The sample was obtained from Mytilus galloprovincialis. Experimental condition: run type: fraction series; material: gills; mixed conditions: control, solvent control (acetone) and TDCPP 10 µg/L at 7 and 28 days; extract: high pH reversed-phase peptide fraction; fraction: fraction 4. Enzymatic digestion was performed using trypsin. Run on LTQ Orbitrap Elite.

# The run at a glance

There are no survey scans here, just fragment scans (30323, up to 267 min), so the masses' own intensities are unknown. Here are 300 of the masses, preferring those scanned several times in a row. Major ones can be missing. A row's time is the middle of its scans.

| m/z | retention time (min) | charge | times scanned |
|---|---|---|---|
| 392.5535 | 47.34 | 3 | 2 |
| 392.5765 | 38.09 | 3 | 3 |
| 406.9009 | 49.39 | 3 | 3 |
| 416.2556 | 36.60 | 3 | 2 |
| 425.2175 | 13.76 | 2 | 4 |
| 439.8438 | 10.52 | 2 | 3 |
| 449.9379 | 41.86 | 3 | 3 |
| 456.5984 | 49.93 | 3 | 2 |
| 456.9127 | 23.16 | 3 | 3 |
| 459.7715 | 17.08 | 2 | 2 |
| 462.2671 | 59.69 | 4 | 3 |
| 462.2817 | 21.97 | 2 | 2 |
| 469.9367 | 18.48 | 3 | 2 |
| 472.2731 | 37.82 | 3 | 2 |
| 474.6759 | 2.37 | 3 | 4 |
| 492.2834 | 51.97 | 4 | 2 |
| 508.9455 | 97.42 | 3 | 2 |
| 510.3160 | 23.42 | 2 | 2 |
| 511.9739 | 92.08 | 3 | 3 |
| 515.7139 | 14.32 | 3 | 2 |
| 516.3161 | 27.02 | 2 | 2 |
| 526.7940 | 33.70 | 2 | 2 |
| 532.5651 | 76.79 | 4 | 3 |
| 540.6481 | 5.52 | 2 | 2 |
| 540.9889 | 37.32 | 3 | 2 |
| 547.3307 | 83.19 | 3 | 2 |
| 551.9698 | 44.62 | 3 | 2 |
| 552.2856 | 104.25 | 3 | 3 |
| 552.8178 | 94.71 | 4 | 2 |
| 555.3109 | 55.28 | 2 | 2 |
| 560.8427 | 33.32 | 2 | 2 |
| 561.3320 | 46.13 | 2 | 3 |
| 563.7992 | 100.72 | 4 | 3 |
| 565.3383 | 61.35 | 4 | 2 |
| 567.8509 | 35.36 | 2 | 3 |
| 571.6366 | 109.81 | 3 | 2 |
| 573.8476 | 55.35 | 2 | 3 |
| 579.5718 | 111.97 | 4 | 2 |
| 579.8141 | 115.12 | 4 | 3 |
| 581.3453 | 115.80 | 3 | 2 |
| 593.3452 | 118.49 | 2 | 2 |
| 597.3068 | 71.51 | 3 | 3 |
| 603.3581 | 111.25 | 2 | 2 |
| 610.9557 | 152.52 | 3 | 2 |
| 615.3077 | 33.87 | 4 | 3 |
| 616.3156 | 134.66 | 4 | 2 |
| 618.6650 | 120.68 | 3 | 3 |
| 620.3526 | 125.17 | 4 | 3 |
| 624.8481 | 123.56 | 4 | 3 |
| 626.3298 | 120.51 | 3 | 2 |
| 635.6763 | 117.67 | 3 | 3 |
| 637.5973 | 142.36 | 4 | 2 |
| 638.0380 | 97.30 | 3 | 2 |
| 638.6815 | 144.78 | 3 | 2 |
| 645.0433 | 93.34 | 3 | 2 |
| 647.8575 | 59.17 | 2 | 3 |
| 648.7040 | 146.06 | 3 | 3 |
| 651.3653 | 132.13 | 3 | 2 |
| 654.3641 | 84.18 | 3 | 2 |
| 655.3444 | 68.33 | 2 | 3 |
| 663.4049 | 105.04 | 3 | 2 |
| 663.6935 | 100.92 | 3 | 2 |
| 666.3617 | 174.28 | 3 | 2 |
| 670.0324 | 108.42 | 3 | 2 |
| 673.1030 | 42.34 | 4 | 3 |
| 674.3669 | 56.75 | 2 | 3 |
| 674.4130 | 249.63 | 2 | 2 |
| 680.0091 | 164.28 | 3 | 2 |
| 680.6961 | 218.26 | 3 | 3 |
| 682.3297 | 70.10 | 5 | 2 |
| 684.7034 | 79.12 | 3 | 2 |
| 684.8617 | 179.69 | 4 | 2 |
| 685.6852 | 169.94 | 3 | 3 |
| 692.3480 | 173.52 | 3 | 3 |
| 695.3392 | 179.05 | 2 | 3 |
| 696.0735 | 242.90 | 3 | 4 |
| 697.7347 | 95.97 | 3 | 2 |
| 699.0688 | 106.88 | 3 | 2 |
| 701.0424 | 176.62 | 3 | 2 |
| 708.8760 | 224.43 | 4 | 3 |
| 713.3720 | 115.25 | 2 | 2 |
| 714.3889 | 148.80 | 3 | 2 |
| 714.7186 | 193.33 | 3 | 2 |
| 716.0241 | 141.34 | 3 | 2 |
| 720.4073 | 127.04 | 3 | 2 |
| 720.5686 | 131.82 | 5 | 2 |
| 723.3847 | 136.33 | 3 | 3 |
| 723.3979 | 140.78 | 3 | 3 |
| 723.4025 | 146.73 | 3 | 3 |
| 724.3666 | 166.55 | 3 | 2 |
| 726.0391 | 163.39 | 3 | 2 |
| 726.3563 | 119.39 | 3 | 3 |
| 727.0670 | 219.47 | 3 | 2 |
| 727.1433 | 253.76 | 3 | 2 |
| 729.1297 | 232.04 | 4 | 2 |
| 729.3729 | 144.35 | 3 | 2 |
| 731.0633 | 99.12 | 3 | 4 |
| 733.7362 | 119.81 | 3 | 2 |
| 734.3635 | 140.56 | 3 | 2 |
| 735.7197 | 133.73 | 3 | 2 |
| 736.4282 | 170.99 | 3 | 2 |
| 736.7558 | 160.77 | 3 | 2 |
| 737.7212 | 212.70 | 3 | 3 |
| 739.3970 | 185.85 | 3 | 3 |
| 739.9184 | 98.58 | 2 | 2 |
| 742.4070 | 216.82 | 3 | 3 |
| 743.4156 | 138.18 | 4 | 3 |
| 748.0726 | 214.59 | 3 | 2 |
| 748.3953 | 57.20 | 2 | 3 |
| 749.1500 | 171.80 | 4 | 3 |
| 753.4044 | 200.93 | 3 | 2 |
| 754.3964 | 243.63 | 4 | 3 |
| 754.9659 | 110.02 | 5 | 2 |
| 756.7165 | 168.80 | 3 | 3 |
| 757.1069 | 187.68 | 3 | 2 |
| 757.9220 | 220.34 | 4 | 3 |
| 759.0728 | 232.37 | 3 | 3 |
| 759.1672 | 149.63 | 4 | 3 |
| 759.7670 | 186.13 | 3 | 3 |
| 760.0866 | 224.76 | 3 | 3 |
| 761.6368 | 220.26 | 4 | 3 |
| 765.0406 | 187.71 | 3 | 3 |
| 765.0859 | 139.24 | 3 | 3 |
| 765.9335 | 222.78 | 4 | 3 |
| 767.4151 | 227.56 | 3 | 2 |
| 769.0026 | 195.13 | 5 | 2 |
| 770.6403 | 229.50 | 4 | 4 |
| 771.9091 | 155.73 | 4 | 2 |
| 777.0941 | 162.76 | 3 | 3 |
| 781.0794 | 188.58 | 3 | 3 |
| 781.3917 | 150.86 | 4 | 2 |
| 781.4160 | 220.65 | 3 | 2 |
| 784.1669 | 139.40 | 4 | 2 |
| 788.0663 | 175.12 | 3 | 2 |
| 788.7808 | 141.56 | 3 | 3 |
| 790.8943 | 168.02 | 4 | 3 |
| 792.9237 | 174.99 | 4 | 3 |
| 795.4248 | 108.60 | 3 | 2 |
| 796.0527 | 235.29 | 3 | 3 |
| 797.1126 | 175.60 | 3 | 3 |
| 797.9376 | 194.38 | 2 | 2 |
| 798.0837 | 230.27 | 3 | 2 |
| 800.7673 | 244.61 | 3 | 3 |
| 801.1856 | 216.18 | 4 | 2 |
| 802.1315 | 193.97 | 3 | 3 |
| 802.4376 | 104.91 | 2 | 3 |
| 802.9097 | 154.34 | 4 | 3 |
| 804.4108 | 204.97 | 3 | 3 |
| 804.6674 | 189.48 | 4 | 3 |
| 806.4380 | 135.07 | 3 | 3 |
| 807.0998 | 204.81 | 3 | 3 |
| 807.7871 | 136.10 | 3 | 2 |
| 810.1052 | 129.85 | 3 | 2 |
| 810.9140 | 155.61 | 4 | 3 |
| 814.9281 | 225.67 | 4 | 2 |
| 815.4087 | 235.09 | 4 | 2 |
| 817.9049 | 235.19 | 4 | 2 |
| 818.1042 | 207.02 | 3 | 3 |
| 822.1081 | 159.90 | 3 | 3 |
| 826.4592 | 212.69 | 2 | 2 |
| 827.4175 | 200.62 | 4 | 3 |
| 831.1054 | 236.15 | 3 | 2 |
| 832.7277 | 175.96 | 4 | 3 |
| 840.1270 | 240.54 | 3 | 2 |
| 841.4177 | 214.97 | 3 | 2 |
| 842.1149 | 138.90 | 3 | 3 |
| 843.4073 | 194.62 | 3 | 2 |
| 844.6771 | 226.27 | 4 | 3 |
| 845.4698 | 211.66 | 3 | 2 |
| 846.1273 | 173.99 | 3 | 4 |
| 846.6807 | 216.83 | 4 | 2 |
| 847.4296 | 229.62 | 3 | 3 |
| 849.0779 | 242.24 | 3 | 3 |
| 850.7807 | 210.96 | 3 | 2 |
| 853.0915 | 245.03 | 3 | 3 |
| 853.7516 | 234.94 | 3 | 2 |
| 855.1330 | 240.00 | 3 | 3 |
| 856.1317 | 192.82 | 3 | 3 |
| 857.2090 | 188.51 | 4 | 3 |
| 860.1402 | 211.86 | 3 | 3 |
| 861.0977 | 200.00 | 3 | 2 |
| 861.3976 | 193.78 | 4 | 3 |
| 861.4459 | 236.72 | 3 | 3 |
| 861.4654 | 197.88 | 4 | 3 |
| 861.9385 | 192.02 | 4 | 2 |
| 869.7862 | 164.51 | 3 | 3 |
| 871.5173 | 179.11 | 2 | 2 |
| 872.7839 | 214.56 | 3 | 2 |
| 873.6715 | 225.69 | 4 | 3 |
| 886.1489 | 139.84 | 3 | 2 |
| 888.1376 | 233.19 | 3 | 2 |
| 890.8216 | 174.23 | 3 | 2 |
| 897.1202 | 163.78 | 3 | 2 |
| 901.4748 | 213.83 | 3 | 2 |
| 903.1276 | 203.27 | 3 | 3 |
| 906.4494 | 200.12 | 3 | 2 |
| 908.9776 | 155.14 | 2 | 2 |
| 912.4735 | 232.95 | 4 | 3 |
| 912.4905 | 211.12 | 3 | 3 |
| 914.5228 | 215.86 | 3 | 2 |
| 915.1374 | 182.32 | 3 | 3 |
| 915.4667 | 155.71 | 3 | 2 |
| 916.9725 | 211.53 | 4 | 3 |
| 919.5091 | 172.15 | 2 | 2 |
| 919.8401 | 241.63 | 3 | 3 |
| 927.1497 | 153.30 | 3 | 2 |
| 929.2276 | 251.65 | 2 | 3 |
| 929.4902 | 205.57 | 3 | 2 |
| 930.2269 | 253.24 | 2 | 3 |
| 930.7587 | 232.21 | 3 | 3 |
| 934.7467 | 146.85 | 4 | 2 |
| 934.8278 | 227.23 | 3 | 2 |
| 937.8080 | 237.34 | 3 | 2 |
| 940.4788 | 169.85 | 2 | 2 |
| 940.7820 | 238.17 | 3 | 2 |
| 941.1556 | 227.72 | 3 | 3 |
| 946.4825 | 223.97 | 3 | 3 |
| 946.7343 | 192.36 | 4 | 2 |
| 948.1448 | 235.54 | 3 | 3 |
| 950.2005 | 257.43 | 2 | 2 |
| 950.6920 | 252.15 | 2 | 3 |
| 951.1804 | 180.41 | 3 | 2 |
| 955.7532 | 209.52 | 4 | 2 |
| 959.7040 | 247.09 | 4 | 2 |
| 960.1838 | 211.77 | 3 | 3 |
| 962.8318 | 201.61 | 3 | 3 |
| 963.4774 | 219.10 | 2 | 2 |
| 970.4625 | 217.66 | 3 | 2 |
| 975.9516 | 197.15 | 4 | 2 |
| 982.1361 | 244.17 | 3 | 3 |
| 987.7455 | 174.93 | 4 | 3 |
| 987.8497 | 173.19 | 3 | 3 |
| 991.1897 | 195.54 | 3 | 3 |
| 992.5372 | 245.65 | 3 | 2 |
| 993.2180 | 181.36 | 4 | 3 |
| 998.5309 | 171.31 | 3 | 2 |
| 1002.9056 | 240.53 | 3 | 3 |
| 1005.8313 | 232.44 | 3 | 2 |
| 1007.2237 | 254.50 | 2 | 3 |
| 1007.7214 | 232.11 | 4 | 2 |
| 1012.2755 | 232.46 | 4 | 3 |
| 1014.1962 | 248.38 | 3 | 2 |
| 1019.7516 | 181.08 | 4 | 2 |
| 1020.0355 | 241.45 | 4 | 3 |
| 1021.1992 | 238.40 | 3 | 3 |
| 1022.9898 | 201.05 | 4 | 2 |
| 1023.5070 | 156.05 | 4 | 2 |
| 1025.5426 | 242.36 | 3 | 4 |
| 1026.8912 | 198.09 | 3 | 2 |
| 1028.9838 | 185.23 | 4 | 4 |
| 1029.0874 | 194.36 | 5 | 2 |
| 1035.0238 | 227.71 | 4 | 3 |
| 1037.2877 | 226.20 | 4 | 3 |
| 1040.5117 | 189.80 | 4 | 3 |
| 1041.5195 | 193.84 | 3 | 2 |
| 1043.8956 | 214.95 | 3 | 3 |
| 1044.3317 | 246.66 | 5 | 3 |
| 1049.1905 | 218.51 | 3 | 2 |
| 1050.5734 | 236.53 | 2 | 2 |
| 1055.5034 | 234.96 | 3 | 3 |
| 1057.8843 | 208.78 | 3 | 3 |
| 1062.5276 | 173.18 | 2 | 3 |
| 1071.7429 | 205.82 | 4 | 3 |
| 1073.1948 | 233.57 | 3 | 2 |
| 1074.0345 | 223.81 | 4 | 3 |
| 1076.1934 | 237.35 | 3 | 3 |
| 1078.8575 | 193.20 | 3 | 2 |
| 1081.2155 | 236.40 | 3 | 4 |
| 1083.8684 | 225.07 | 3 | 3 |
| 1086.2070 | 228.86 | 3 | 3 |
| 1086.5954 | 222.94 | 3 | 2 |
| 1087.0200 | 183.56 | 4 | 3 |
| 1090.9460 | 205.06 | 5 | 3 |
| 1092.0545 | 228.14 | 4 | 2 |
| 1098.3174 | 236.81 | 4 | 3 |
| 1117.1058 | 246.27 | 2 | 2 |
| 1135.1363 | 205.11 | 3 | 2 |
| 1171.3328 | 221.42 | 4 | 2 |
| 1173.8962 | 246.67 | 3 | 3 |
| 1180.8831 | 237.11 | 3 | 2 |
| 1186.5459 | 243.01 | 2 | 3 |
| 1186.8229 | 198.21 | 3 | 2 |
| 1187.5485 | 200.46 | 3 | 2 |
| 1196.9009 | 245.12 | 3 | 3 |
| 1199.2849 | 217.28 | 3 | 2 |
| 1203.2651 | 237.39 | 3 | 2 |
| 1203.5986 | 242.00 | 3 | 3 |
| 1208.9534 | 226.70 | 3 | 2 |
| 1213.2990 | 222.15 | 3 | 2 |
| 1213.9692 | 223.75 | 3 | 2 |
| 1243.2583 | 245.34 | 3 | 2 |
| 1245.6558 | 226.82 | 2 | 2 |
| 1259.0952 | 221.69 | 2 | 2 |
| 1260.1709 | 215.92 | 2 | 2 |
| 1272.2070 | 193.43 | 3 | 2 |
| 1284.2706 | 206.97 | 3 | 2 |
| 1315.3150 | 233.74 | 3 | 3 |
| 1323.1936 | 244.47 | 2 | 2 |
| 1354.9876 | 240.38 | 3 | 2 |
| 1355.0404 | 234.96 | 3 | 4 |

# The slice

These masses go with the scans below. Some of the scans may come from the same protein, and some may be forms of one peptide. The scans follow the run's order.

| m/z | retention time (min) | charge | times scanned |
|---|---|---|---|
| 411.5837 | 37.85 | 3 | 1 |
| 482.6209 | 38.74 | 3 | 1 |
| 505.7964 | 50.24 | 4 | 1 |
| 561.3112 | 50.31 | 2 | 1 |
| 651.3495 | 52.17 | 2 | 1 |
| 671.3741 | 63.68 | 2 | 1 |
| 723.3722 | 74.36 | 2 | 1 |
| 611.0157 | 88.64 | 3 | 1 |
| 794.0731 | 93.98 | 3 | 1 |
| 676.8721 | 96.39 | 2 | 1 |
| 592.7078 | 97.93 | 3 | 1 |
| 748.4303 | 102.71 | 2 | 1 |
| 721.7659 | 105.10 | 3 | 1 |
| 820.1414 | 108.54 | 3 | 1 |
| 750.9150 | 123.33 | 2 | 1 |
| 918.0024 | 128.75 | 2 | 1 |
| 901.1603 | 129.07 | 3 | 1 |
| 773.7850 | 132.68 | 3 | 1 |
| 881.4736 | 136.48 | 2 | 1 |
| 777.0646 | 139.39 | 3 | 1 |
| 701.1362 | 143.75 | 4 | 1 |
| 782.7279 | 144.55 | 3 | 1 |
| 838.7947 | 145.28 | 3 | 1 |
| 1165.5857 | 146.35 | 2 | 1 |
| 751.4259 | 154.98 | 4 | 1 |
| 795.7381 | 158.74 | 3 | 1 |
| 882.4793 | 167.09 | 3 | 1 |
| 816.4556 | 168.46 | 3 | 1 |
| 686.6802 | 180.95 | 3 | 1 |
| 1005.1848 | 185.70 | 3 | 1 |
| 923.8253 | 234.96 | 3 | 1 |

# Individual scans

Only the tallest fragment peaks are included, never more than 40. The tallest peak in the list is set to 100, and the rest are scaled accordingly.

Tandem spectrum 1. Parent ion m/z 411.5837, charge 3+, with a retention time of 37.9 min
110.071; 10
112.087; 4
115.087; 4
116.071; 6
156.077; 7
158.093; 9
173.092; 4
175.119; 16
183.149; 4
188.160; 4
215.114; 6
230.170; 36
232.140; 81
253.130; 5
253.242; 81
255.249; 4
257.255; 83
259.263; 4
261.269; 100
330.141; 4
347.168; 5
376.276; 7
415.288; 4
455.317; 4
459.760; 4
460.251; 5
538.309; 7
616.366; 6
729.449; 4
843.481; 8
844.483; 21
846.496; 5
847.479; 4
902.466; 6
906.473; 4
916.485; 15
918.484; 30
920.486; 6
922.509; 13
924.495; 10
Call: (+229.16)-GK(+229.16)EIDGR, secure
Marked peaks: y2 232.140, whole tag 230.170, y1 175.119, y1-NH3 158.093, y2-NH3 215.114, y4 460.251, y3 347.168, Imm-R-NH3 112.087, y3-NH3 330.141

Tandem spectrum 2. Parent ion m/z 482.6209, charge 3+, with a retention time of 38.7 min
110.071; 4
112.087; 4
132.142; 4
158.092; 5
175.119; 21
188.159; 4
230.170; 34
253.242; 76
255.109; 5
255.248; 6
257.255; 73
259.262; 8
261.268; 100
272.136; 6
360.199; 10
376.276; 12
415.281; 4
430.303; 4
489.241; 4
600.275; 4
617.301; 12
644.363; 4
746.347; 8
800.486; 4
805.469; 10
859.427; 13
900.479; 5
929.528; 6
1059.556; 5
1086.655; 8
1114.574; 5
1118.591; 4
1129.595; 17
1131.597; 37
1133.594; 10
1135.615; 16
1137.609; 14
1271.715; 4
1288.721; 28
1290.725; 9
Call: (+229.16)-K(+229.16)LEQEANR, secure
Marked peaks: whole tag 230.170, y1 175.119, y7 859.427, y5 617.301, y3 360.199, y6 746.347, b5 1086.655, y2-NH3 272.136, y1-NH3 158.092, Imm-R-NH3 112.087, y4 489.241, b3 2+ 415.281, y5-NH3 600.275

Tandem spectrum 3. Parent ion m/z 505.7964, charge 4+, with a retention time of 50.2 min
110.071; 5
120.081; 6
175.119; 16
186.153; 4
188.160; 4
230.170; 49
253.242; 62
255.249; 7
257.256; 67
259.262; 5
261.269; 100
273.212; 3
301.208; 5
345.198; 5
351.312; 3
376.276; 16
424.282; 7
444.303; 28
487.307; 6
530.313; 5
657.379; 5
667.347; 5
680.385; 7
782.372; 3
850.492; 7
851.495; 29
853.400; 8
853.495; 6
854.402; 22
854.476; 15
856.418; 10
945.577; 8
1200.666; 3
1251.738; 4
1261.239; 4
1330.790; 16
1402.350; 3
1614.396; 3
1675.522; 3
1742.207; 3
Call: (+229.16)-AIQDK(+229.16)DEK(+229.16)TER, uncertain
Marked peaks: whole tag 230.170, y10-H2O 2+ 851.495, y1 175.119, b9-NH3 2+ 850.492, b1 301.208, b4 657.379, a1 273.212

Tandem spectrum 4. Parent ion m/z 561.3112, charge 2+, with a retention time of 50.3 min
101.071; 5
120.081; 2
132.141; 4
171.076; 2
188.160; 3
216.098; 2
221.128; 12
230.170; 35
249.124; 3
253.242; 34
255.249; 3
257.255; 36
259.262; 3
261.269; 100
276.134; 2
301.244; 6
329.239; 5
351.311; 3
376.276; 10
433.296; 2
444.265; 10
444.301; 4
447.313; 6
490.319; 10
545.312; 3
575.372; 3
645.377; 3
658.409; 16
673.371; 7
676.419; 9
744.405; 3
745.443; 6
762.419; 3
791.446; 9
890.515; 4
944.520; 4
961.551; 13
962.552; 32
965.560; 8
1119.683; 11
Call: TFQSPAGGK(+229.16), probable
Marked peaks: whole tag 230.170, y5 658.409, a2 221.128, y3 490.319, y1 376.276, y6 745.443, Imm-Q 101.071, b2 249.124, y2 433.296, Imm-F 120.081

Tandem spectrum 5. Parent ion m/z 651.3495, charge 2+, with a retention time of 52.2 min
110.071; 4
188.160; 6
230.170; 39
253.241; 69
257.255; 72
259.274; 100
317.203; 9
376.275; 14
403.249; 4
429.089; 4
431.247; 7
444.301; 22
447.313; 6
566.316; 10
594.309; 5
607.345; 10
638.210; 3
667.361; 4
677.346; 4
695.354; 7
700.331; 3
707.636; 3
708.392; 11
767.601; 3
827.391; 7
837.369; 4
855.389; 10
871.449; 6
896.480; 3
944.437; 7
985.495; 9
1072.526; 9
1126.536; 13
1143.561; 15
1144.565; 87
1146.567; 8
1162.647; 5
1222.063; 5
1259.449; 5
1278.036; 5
Call: (+229.16)-SNYTC(+57.02)AK(+229.16), secure
Marked peaks: whole tag 230.170, y1 376.275, y4 708.392, b5 855.389, a3 566.316, y3 607.345, b1 317.203, y6 985.495, b4 695.354, b2 431.247, a5 827.391, y5 871.449, y2 447.313, b3 594.309, a2 403.249, b4-H2O 677.346, a4 667.361

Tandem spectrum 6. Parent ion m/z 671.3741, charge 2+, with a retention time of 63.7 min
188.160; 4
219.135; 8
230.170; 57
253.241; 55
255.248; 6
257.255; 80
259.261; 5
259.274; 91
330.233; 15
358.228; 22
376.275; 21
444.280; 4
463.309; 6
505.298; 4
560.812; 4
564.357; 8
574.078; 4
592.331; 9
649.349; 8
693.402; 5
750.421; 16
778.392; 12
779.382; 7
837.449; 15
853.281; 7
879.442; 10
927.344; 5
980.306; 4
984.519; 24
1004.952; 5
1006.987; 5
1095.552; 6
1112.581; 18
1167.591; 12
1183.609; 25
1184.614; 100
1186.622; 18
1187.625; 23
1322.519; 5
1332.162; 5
Call: (+229.16)-QFSGETSK(+229.16), secure
Marked peaks: whole tag 230.170, y7 984.519, b1 358.228, y1 376.275, y5 750.421, a1 330.233, y6 837.449, b5 778.392, b6 879.442, b3 592.331, b4 649.349, y3 564.357, y2 463.309, y4 693.402, b2 505.298

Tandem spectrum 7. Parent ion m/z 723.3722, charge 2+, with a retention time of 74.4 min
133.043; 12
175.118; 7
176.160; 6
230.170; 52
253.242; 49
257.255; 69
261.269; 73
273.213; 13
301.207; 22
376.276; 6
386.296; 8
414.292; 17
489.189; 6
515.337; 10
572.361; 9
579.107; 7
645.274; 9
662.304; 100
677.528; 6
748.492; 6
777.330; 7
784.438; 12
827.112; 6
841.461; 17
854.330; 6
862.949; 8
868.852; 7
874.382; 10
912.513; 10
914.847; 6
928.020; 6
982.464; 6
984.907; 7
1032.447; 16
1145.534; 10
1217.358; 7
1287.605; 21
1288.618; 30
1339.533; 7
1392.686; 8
Call: (+229.16)-ALTGPN(+0.98)GVC(+57.02)GNR, secure
Marked peaks: y6 662.304, whole tag 230.170, b1 301.207, b7 841.461, b2 414.292, y10 1032.447, a1 273.213, Imm-C(cam) 133.043, b6 784.438, y11 1145.534, b3 515.337, y8 874.382, b4 572.361, y6-NH3 645.274, a2 386.296, y1 175.118, y7 777.330, y4-NH3 489.189

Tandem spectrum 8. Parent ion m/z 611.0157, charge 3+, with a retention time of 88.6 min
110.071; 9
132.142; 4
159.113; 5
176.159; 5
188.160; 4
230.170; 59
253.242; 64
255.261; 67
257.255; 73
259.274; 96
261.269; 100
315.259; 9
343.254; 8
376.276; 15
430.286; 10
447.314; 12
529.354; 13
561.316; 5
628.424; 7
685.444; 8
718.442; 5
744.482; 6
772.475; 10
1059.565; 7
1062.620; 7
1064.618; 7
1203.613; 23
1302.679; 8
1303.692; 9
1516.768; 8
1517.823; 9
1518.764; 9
Call: (+229.16)-LSVVGSPEDDRAK(+229.16), secure
Marked peaks: whole tag 230.170, y9 1203.613, y1 376.276, b3 529.354, y2 447.314, b2 430.286, b6 772.475, a1 315.259, y10 isotope 1303.692, y10 1302.679, b5 685.444, b1 343.254, b4 628.424, y7 1059.565, a6 744.482, y4 718.442

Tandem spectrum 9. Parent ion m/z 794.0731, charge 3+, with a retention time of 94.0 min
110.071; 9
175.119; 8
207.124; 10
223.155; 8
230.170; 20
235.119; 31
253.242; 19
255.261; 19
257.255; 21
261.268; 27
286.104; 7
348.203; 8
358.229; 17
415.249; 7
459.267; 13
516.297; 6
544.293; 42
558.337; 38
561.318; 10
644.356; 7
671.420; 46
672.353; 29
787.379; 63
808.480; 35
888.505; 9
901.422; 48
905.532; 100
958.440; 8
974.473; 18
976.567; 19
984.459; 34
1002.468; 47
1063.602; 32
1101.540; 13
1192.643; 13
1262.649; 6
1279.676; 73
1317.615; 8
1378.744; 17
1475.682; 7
Call: (+229.16)-QGEQDNTVSESAPHIVNIGR, secure
Marked peaks: y8 905.532, y12 1279.676, b5 787.379, b6 901.422, b7 1002.468, y6 671.420, b3 544.293, y5 558.337, y7 808.480, b7-H2O 984.459, y10 1063.602, int. PH 235.119, b4 672.353, whole tag 230.170, y9 976.567, y18-H2O 2+ 974.473, y13 1378.744, b1 358.229, b8 1101.540, y11 1192.643, y4 459.267, int. PH-CO 207.124, int. PHIVN 561.318, y8-NH3 888.505, Imm-H 110.071, int. PHI 348.203, y1 175.119, b10 1317.615, b2 415.249, b12 1475.682, a4 644.356, a3 516.297, y12-NH3 1262.649

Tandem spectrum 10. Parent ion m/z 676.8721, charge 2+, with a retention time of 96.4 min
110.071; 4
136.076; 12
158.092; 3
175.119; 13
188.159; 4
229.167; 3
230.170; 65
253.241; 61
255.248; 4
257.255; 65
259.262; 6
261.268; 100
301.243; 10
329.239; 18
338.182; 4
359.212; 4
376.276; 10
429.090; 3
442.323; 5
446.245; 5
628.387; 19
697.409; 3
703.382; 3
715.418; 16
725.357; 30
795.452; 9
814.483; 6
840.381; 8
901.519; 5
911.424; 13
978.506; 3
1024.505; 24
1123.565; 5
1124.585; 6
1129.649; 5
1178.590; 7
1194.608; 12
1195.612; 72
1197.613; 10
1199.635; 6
Call: (+229.16)-VIADSVSNYR, secure
Marked peaks: whole tag 230.170, y6 725.357, y9 1024.505, b4 628.387, b1 329.239, b5 715.418, y1 175.119, y8 911.424, Imm-Y 136.076, a1 301.243, y7 840.381, b6 814.483, b2 442.323, b7 901.519, y2 338.182, y1-NH3 158.092, b5-H2O 697.409

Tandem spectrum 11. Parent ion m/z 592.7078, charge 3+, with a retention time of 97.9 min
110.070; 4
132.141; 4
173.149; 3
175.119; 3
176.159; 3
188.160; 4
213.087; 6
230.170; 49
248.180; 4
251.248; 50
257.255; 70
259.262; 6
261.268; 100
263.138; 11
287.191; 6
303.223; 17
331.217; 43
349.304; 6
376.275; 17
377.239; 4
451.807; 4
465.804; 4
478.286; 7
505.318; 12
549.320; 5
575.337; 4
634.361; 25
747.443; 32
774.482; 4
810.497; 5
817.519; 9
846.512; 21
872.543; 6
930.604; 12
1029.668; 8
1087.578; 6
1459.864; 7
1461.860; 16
Call: (+229.16)-K(+229.16)ETIVLEEK(+229.16), secure
Marked peaks: whole tag 230.170, y4 747.443, y3 634.361, y5 846.512, y1 376.275, y2 505.318, b4 930.604, b3 817.519, b5 1029.668, b4 2+ 465.804

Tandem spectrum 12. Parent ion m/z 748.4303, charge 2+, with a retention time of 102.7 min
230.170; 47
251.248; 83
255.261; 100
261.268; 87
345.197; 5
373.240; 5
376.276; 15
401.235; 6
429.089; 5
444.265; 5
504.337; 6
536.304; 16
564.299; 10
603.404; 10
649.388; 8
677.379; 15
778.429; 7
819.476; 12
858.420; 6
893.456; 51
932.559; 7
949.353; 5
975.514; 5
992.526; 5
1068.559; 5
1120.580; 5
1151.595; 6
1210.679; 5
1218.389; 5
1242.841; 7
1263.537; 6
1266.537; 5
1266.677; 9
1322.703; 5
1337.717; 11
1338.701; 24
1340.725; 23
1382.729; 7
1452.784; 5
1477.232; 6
Call: (+229.16)-GNYLTDVQK(+229.16), secure
Marked peaks: b6 893.456, whole tag 230.170, a3 536.304, y1 376.276, b4 677.379, y5 819.476, y3 603.404, b3 564.299, a4 649.388, b5 778.429, y6 932.559, y2 504.337, b2 401.235, b8 1120.580, a2 373.240, b7 992.526

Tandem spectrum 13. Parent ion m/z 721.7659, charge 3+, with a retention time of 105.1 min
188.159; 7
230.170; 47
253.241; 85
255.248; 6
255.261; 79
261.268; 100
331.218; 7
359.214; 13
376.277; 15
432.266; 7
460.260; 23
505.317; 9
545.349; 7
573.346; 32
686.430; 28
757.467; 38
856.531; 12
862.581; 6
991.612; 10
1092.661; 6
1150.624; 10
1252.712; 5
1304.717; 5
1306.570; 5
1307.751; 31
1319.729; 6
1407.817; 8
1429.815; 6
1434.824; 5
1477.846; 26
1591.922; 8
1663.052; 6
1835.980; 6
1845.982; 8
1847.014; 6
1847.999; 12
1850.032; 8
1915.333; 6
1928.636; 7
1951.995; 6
Call: (+229.16)-ETIIAVTNTEK(+229.16)EK(+229.16), secure
Marked peaks: whole tag 230.170, b5 757.467, b3 573.346, y7 1307.751, b4 686.430, y9 1477.846, b2 460.260, y1 376.277, b1 359.214, b6 856.531, y4 991.612, y2 505.317, a1 331.218, a3 545.349, a2 432.266, y3 862.581, y5 1092.661

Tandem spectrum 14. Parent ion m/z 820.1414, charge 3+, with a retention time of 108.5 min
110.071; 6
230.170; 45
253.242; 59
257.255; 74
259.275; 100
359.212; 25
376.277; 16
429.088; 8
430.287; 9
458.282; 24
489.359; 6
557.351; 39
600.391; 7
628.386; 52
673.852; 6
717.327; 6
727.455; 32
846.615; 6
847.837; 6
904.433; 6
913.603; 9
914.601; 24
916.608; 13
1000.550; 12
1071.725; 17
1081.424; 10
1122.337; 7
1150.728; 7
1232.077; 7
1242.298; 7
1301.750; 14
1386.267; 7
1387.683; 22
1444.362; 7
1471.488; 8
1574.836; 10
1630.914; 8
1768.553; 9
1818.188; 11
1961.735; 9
Call: (+229.16)-EVVAVTGDGTNDGPALK(+229.16)K(+229.16), secure
Marked peaks: b4 628.386, whole tag 230.170, b3 557.351, b5 727.455, b1 359.212, b2 458.282, b12 1387.683, y6 1071.725, y1 376.277, b8 1000.550, a2 430.287, y12 1630.914, a4 600.391, y3 846.615

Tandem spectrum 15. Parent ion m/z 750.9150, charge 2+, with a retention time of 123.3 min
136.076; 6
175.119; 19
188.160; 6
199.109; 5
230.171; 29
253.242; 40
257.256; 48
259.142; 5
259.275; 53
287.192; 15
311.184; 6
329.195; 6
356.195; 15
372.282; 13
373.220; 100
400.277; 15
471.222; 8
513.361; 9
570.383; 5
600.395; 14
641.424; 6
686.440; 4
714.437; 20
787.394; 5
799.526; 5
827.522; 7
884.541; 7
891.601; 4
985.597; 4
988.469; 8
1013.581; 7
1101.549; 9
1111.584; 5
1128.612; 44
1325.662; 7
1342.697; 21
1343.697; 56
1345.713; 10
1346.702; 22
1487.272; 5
Call: (+229.16)-GILSNLGEDPTR, secure
Marked peaks: y3 373.220, b9 1128.612, whole tag 230.171, b5 714.437, y1 175.119, y3-NH3 356.195, b2 400.277, b1 287.192, b4 600.395, a2 372.282, y10 1101.549, b3 513.361, y9 988.469, y4-NH3 471.222, b8 1013.581, b6 827.522, b7 884.541, a6 799.526, b9-NH3 1111.584, y7 787.394, int. PT 199.109, y2-NH3 259.142, a5 686.440

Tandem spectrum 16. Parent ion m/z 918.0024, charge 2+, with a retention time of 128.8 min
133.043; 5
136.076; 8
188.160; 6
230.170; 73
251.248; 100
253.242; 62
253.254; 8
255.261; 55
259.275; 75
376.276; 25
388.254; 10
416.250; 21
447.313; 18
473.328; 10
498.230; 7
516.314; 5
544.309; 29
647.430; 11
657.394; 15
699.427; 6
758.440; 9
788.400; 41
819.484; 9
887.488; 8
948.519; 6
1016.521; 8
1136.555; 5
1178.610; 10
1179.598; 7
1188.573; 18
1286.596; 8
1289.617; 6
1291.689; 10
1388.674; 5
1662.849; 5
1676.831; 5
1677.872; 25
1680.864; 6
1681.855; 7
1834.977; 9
Call: (+229.16)-WQLTEEGDTVAK(+229.16), favoured
Marked peaks: whole tag 230.170, b2 544.309, y1 376.276, b1 416.250, b8 1188.573, y2 447.313, b3 657.394, y4 647.430, y10 1291.689, a1 388.254, y9 1178.610, b4 758.440, y6 819.484, b5 887.488, b6 1016.521, y7 948.519, b9 1289.617, a2 516.314, b10 1388.674

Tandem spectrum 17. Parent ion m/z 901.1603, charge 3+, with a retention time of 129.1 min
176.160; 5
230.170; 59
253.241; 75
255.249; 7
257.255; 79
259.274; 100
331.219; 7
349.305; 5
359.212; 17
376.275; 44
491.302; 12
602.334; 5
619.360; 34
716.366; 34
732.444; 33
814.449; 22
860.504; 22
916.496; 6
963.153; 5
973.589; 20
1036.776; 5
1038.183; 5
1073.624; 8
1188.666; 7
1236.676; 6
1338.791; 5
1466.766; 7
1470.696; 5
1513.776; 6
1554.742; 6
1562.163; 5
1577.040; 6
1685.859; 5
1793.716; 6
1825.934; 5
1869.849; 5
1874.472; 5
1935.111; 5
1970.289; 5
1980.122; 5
Call: (+229.16)-ELEDK(+229.16)YYNNTLQIQDK(+229.16), secure
Marked peaks: whole tag 230.170, y1 376.275, b4 716.366, y3 619.360, y4 732.444, y5 860.504, y6 973.589, b1 359.212, y2 491.302, b5 1073.624, a1 331.219, b6 1236.676, y3-NH3 602.334

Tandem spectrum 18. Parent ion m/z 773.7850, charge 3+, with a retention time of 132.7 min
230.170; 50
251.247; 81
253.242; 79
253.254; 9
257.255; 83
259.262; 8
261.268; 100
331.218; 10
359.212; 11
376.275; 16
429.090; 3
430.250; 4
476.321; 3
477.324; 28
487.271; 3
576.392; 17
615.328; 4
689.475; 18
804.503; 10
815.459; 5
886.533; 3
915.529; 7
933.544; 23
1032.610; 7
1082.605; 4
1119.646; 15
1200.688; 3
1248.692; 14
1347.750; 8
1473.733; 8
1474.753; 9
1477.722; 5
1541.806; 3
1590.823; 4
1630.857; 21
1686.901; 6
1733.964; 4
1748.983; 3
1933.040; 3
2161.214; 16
Call: (+229.16)-EAGQK(+229.16)VESVEDLVTK(+229.16), secure
Marked peaks: whole tag 230.170, y2 477.324, y6 933.544, b11 1630.857, y4 689.475, y3 576.392, y1 376.275, y8 1119.646, y9 1248.692, b1 359.212, y5 804.503, a1 331.218, y10 1347.750, y7 1032.610, y6-H2O 915.529, b4 615.328, b2 430.250, b7 1200.688, b3 487.271

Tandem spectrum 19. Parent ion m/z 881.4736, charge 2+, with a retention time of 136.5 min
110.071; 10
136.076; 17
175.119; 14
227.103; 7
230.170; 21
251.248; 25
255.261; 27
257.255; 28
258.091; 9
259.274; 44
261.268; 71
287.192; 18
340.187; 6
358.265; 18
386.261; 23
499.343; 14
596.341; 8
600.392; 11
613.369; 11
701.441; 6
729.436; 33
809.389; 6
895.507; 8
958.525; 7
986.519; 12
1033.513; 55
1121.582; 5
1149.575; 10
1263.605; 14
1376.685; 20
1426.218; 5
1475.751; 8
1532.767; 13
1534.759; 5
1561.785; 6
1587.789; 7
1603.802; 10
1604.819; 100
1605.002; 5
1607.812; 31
Call: (+229.16)-GVLTEPC(+57.02)YPEIVR, secure
Marked peaks: y8 1033.513, b5 729.436, b2 386.261, whole tag 230.170, y11 1376.685, a2 358.265, b1 287.192, Imm-Y 136.076, y10 1263.605, b3 499.343, y1 175.119, b7 986.519, b4 600.392, y5 613.369, b8 1149.575, y12 1475.751, y5-NH3 596.341, a7 958.525, a5 701.441, int. PEI 340.187, a8 1121.582

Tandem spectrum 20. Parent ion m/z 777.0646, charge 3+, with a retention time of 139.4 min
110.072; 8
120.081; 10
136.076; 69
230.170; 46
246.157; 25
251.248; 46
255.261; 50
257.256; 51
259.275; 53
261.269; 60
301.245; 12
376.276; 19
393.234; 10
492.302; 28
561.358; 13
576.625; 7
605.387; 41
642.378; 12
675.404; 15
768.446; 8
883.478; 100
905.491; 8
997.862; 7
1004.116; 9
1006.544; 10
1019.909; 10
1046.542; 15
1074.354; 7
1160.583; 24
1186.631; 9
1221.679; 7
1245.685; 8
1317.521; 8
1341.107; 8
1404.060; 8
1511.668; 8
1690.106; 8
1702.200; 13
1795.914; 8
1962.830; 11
Call: (+229.16)-YVLYDYNYTTENGQK(+229.16), secure
Marked peaks: b5 883.478, Imm-Y 136.076, whole tag 230.170, b3 605.387, b2 492.302, b7 1160.583, y1 376.276, y4 675.404, b6 1046.542, y3 561.358, y7 1006.544, b1 393.234, b4 768.446, y6 905.491

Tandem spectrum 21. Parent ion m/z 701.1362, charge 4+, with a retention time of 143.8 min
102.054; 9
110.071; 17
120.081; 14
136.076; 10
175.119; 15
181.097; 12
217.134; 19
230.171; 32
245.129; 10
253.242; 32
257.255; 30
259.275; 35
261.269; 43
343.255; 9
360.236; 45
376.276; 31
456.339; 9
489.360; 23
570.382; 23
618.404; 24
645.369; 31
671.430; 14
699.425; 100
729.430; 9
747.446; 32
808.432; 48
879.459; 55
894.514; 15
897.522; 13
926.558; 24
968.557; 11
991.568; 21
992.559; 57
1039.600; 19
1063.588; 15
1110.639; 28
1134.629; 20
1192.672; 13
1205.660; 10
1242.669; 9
Call: (+229.16)-RQIVAEHEFEAGTLPFEELK(+229.16), probable
Marked peaks: whole tag 230.171, y4 747.446, y1 376.276, b6 926.558, y3 618.404, y2 489.360, y6 991.568, Imm-H 110.071, y5 894.514, Imm-F 120.081, b8 1192.672, Imm-E 102.054, y4-H2O 729.430

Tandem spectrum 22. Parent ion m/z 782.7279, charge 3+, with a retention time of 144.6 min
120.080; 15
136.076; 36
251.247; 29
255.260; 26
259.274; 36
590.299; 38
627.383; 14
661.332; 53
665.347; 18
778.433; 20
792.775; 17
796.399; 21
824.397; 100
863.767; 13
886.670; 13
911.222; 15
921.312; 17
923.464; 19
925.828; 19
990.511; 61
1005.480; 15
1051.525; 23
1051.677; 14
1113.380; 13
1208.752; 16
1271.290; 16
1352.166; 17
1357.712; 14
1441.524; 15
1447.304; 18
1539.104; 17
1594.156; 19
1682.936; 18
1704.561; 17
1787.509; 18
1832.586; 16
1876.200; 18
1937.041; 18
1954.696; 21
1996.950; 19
Call: (+229.16)-STGDAYVQFASPDLC(+57.02)EK(+229.16), secure
Marked peaks: b6 824.397, y6 990.511, b5 661.332, b4 590.299, Imm-Y 136.076, b8 1051.525, a6 796.399, y4 778.433, b7 923.464, y3 665.347, Imm-F 120.080

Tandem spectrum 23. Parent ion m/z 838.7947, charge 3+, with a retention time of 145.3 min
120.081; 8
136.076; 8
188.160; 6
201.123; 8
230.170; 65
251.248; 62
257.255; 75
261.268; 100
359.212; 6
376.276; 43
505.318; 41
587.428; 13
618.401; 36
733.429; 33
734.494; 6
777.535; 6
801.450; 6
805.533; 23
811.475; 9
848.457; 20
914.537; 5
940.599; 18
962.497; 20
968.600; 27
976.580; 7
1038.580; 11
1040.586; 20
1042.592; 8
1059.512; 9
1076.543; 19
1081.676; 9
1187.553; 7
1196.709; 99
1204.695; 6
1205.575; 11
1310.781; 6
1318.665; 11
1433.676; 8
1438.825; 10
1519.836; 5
Call: (+229.16)-K(+229.16)FAYIDLENNDDLEK(+229.16), secure
Marked peaks: b6 1196.709, whole tag 230.170, y1 376.276, y2 505.318, y3 618.401, y4 733.429, b4 968.600, b3 805.533, y5 848.457, y6 962.497, y7 1076.543, a4 940.599, b1 587.428, y9 1318.665, y8 1205.575, b8 1438.825, y7-NH3 1059.512, b5 1081.676, Imm-Y 136.076, Imm-F 120.081, b2 734.494, a3 777.535

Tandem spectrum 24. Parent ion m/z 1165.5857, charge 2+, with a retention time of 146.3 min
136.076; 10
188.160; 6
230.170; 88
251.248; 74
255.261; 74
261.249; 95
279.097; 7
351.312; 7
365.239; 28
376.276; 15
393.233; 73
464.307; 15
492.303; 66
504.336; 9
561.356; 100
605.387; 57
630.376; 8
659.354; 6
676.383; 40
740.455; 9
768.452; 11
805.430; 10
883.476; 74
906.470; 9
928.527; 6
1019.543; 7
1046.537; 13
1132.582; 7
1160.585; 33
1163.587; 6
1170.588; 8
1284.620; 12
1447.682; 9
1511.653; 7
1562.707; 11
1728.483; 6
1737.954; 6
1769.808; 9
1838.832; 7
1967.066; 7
Against scan 20, this peptide measures about 0.98 Da heavier. Shared peaks include scan 20's b2, b3, b4, b5, b6, b7, y1 and y3. Moved by the same mass: that scan's y4 to 676.383, y6 to 906.470.
Call: (+229.16)-YVLYDYNYTTEN(+0.98)GQK(+229.16), secure
Marked peaks: y3 561.356, whole tag 230.170, b5 883.476, b1 393.233, b2 492.303, b3 605.387, y4 676.383, b7 1160.585, a1 365.239, a2 464.307, y1 376.276, b6 1046.537, y9 1284.620, b4 768.452, y11 1562.707, Imm-Y 136.076, y5 805.430, b12 1769.808, a4 740.455, y10 1447.682, y6 906.470, y2 504.336, y8 1170.588, a7 1132.582, int. YD 279.097, y4-NH3 659.354

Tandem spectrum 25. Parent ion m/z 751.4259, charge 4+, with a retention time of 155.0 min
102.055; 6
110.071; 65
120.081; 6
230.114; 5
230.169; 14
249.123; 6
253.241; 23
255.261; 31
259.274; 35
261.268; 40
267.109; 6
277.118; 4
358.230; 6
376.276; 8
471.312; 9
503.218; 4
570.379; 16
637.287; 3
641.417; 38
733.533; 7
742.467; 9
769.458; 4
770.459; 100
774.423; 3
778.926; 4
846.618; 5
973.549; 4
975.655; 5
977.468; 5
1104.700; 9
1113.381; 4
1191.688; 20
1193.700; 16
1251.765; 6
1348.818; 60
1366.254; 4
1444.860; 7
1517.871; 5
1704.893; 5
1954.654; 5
Call: (+229.16)-QIVAEHEFEAGTLPFEELK(+229.16)K(+229.16), secure
Marked peaks: b5 770.459, Imm-H 110.071, y7 1348.818, b4 641.417, b3 570.379, whole tag 230.169, y5 1104.700, b2 471.312, a5 742.467, y1 376.276, y8-NH3 1444.860, y2 733.533, Imm-F 120.081, b1 358.230, y6 1251.765, int. EF-CO 249.123, Imm-E 102.055, int. EH 267.109, y3 846.618, int. AGT 230.114, y4 975.655, int. PFEELK(+229.16) 973.549, int. EF 277.118

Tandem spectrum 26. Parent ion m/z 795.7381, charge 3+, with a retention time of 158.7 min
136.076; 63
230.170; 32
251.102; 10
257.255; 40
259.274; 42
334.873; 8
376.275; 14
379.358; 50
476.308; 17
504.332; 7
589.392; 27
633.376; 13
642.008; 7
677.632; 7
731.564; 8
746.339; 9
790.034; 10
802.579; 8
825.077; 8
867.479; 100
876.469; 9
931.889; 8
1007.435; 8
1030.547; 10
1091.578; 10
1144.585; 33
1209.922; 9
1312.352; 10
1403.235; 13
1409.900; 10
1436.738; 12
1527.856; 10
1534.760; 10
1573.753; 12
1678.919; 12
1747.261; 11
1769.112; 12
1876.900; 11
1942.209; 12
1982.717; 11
Call: (+229.16)-FVLYDYNYTTENEQK(+229.16), secure
Marked peaks: b5 867.479, Imm-Y 136.076, b7 1144.585, whole tag 230.170, b3 589.392, b2 476.308, y1 376.275, y3 633.376, b6 1030.547, y5 876.469, y2 504.332

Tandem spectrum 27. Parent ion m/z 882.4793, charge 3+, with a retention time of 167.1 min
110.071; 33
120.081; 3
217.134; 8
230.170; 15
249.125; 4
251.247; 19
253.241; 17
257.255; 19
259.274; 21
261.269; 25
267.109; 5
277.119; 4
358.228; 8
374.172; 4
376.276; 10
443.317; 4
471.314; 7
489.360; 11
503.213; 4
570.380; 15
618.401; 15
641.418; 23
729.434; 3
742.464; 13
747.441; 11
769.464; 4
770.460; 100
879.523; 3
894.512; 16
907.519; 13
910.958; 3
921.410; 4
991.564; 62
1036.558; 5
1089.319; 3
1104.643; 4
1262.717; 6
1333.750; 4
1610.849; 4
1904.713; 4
Relative to scan 21, the neutral mass is about 156.10 Da lighter. The peaks in common include scan 21's y1, y2, y3, y4, y5 and y6. Shifted by that mass: that scan's b6 to 770.460 (b5 here), b8 to 1036.558 (b7 here).
Call: (+229.16)-QIVAEHEFEAGTLPFEELK(+229.16), secure
Marked peaks: b5 770.460, y6 991.564, Imm-H 110.071, b4 641.418, y5 894.512, y3 618.401, b3 570.380, whole tag 230.170, a5 742.464, b6 907.519, y2 489.360, y4 747.441, y1 376.276, b1 358.228, b2 471.314, y9 1262.717, int. EH 267.109, b7 1036.558, int. EF 277.119, a2 443.317, y7 1104.643, int. EF-CO 249.125, int. PFE 374.172, int. PFEE 503.213, y10 1333.750, y4-H2O 729.434, a6 879.523, Imm-F 120.081

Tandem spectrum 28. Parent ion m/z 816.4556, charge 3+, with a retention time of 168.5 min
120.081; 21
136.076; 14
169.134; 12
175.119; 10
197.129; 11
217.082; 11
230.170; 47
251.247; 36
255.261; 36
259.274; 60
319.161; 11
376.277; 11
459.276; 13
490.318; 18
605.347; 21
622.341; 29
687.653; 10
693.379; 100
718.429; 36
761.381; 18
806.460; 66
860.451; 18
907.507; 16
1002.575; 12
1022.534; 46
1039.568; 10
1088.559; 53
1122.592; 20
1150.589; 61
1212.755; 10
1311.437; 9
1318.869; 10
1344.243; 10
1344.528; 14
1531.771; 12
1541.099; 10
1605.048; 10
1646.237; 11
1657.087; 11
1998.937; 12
Call: (+229.16)-ASAYALTDQPVVNAVIDNK(+229.16), secure
Marked peaks: b5 693.379, b6 806.460, b9 1150.589, whole tag 230.170, b8 1022.534, y4 718.429, b4 622.341, y3 605.347, a9 1122.592, y2 490.318, b7 907.507, Imm-Y 136.076, b3 459.276, int. PV-CO 169.134, y7 1002.575, int. PV 197.129, y1 376.277, int. TD 217.082

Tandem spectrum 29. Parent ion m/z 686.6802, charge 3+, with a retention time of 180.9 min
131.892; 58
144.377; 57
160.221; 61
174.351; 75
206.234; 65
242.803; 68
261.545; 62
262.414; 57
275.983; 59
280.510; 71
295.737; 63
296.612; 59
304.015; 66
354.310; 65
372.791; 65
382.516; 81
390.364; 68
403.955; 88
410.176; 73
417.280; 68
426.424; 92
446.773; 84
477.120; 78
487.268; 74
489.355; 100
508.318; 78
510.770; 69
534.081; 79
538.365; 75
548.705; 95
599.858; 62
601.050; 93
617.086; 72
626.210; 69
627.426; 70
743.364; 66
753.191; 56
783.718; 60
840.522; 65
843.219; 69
Call: no confident match

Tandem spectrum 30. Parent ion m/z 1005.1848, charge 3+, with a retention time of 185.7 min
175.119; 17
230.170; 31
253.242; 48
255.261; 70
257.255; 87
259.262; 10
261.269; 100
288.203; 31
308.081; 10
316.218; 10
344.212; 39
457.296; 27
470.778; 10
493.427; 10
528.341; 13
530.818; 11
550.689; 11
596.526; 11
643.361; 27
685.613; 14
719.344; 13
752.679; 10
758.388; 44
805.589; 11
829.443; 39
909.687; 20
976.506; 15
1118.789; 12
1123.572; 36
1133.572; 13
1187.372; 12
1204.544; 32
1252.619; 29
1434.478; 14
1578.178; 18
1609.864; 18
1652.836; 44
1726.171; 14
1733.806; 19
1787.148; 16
Call: (+229.16)-NLADDTTEDSLK(+229.16)EFFPESVEIR, secure
Marked peaks: b5 758.388, b1 344.212, y7 829.443, y9 1123.572, b9 1204.544, y2 288.203, whole tag 230.170, y10 1252.619, b2 457.296, b4 643.361, y11 1609.864, y1 175.119, y8 976.506, b3 528.341, a1 316.218

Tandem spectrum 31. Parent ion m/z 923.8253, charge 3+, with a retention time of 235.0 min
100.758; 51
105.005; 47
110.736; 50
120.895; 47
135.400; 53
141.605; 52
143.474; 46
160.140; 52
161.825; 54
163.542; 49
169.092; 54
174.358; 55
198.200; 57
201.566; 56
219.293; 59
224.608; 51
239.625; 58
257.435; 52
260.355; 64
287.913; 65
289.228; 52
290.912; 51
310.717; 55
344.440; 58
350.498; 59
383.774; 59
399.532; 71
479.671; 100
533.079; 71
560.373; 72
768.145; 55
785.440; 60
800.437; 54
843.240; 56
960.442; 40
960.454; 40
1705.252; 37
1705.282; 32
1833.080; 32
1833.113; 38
Call: no peptide assigned

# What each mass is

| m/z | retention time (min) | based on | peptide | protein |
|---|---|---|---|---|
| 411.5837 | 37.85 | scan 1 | (+229.16)-GK(+229.16)EIDGR | Nucleolin (A0A8B6EPX2) |
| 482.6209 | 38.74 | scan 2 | (+229.16)-K(+229.16)LEQEANR | F-actin-capping protein subunit beta (A0A8B6EAL5) |
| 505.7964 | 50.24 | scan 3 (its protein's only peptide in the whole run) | (+229.16)-AIQDK(+229.16)DEK(+229.16)TER (uncertain) | Trichoplein keratin filament-binding protein (A0A8B6F4I1), if the peptide is right (rests on one peptide) |
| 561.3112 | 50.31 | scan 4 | TFQSPAGGK(+229.16) | Nucleolin (A0A8B6EPX2) |
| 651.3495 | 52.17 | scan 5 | (+229.16)-SNYTC(+57.02)AK(+229.16) | Prolyl endopeptidase (A0A8B6BMG3) |
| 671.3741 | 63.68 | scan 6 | (+229.16)-QFSGETSK(+229.16) | Uncharacterized protein (A0A8B6CKL5) |
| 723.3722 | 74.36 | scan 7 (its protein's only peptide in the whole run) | (+229.16)-ALTGPN(+0.98)GVC(+57.02)GNR | CUB domain-containing protein (A0A8B6BT11) (rests on one peptide) |
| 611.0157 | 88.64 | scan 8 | (+229.16)-LSVVGSPEDDRAK(+229.16) | STE20-like kinase (A0A8B6CCH4) |
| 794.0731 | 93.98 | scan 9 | (+229.16)-QGEQDNTVSESAPHIVNIGR | F-actin-capping protein subunit beta (A0A8B6EAL5) |
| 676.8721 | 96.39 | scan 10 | (+229.16)-VIADSVSNYR | Sulfotransferase domain-containing protein (A0A8B6FJM3) |
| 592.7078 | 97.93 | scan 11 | (+229.16)-K(+229.16)ETIVLEEK(+229.16) | STE20-like kinase (A0A8B6CCH4) |
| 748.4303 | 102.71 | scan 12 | (+229.16)-GNYLTDVQK(+229.16) | Uncharacterized protein (A0A8B6DLG9) |
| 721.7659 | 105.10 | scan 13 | (+229.16)-ETIIAVTNTEK(+229.16)EK(+229.16) | Uncharacterized protein (A0A8B6DLG9) |
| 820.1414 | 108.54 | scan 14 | (+229.16)-EVVAVTGDGTNDGPALK(+229.16)K(+229.16) | Calcium-transporting ATPase (A0A8B6CYD5) |
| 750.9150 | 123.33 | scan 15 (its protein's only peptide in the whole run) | (+229.16)-GILSNLGEDPTR | GTP cyclohydrolase 1 (A0A8B6EA72) (rests on one peptide) |
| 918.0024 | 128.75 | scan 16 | (+229.16)-WQLTEEGDTVAK(+229.16) (uncertain) | - |
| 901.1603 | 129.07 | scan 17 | (+229.16)-ELEDK(+229.16)YYNNTLQIQDK(+229.16) | Uncharacterized protein (A0A8B6DLG9) |
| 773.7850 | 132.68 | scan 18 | (+229.16)-EAGQK(+229.16)VESVEDLVTK(+229.16) | Electron transfer flavoprotein subunit beta (A0A8B6FWX7) |
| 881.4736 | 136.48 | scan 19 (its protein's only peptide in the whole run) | (+229.16)-GVLTEPC(+57.02)YPEIVR | Serine/threonine-protein phosphatase 2A regulatory subunit B (A0A8B6FBA1) (rests on one peptide) |
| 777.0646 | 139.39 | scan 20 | (+229.16)-YVLYDYNYTTENGQK(+229.16) | Cofilin (A0A8B6CVU1) |
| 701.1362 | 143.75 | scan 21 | (+229.16)-RQIVAEHEFEAGTLPFEELK(+229.16) | Cofilin (A0A8B6CVU1) |
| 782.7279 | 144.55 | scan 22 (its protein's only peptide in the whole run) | (+229.16)-STGDAYVQFASPDLC(+57.02)EK(+229.16) | Heterogeneous nuclear ribonucleoprotein F/H (A0A8B6DV60) (rests on one peptide) |
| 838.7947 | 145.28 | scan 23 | (+229.16)-K(+229.16)FAYIDLENNDDLEK(+229.16) | Nucleolin (A0A8B6EPX2) |
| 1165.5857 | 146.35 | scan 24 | (+229.16)-YVLYDYNYTTEN(+0.98)GQK(+229.16) | Cofilin (A0A8B6CVU1) |
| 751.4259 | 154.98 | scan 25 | (+229.16)-QIVAEHEFEAGTLPFEELK(+229.16)K(+229.16) | Cofilin (A0A8B6CVU1) |
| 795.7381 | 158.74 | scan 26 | (+229.16)-FVLYDYNYTTENEQK(+229.16) | a variant or close relative of Cofilin (A0A8B6CVU1) |
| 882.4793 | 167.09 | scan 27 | (+229.16)-QIVAEHEFEAGTLPFEELK(+229.16) | Cofilin (A0A8B6CVU1) |
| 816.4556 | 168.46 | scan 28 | (+229.16)-ASAYALTDQPVVNAVIDNK(+229.16) | Dihydrolipoyllysine-residue succinyltransferase component of 2-oxoglutarate dehydrogenase complex, mitochondrial (A0A8B6D685) |
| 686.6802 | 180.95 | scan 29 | unknown | - |
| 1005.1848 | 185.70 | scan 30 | (+229.16)-NLADDTTEDSLK(+229.16)EFFPESVEIR | Nucleolin (A0A8B6EPX2) |
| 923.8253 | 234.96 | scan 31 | unknown | - |

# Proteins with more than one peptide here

- Scans 1, 4, 23 and 30: 4 peptides of Nucleolin (MGAL_10B047439, A0A8B6EPX2). These scans cover residues 267-281, 332-353, 403-411 and 483-489 of its 569 residues.
- Scans 2 and 9: 2 peptides of F-actin-capping protein subunit beta (MGAL_10B051770, A0A8B6EAL5). These scans cover residues 95-102 and 196-215 of its 273 residues.
- Scans 8 and 11: 2 peptides of STE20-like kinase (MGAL_10B065022, A0A8B6CCH4). These scans cover residues 426-434 and 1121-1133 of its 1271 residues.
- Scans 12, 13 and 17: 3 peptides of Uncharacterized protein (MGAL_10B076897, A0A8B6DLG9). These scans cover residues 35-43, 155-167 and 269-284 of its 529 residues.
- Scans 20, 21, 24, 25, 26 and 27: 5 peptides of Cofilin (MGAL_10B014486, A0A8B6CVU1) or of its close relatives.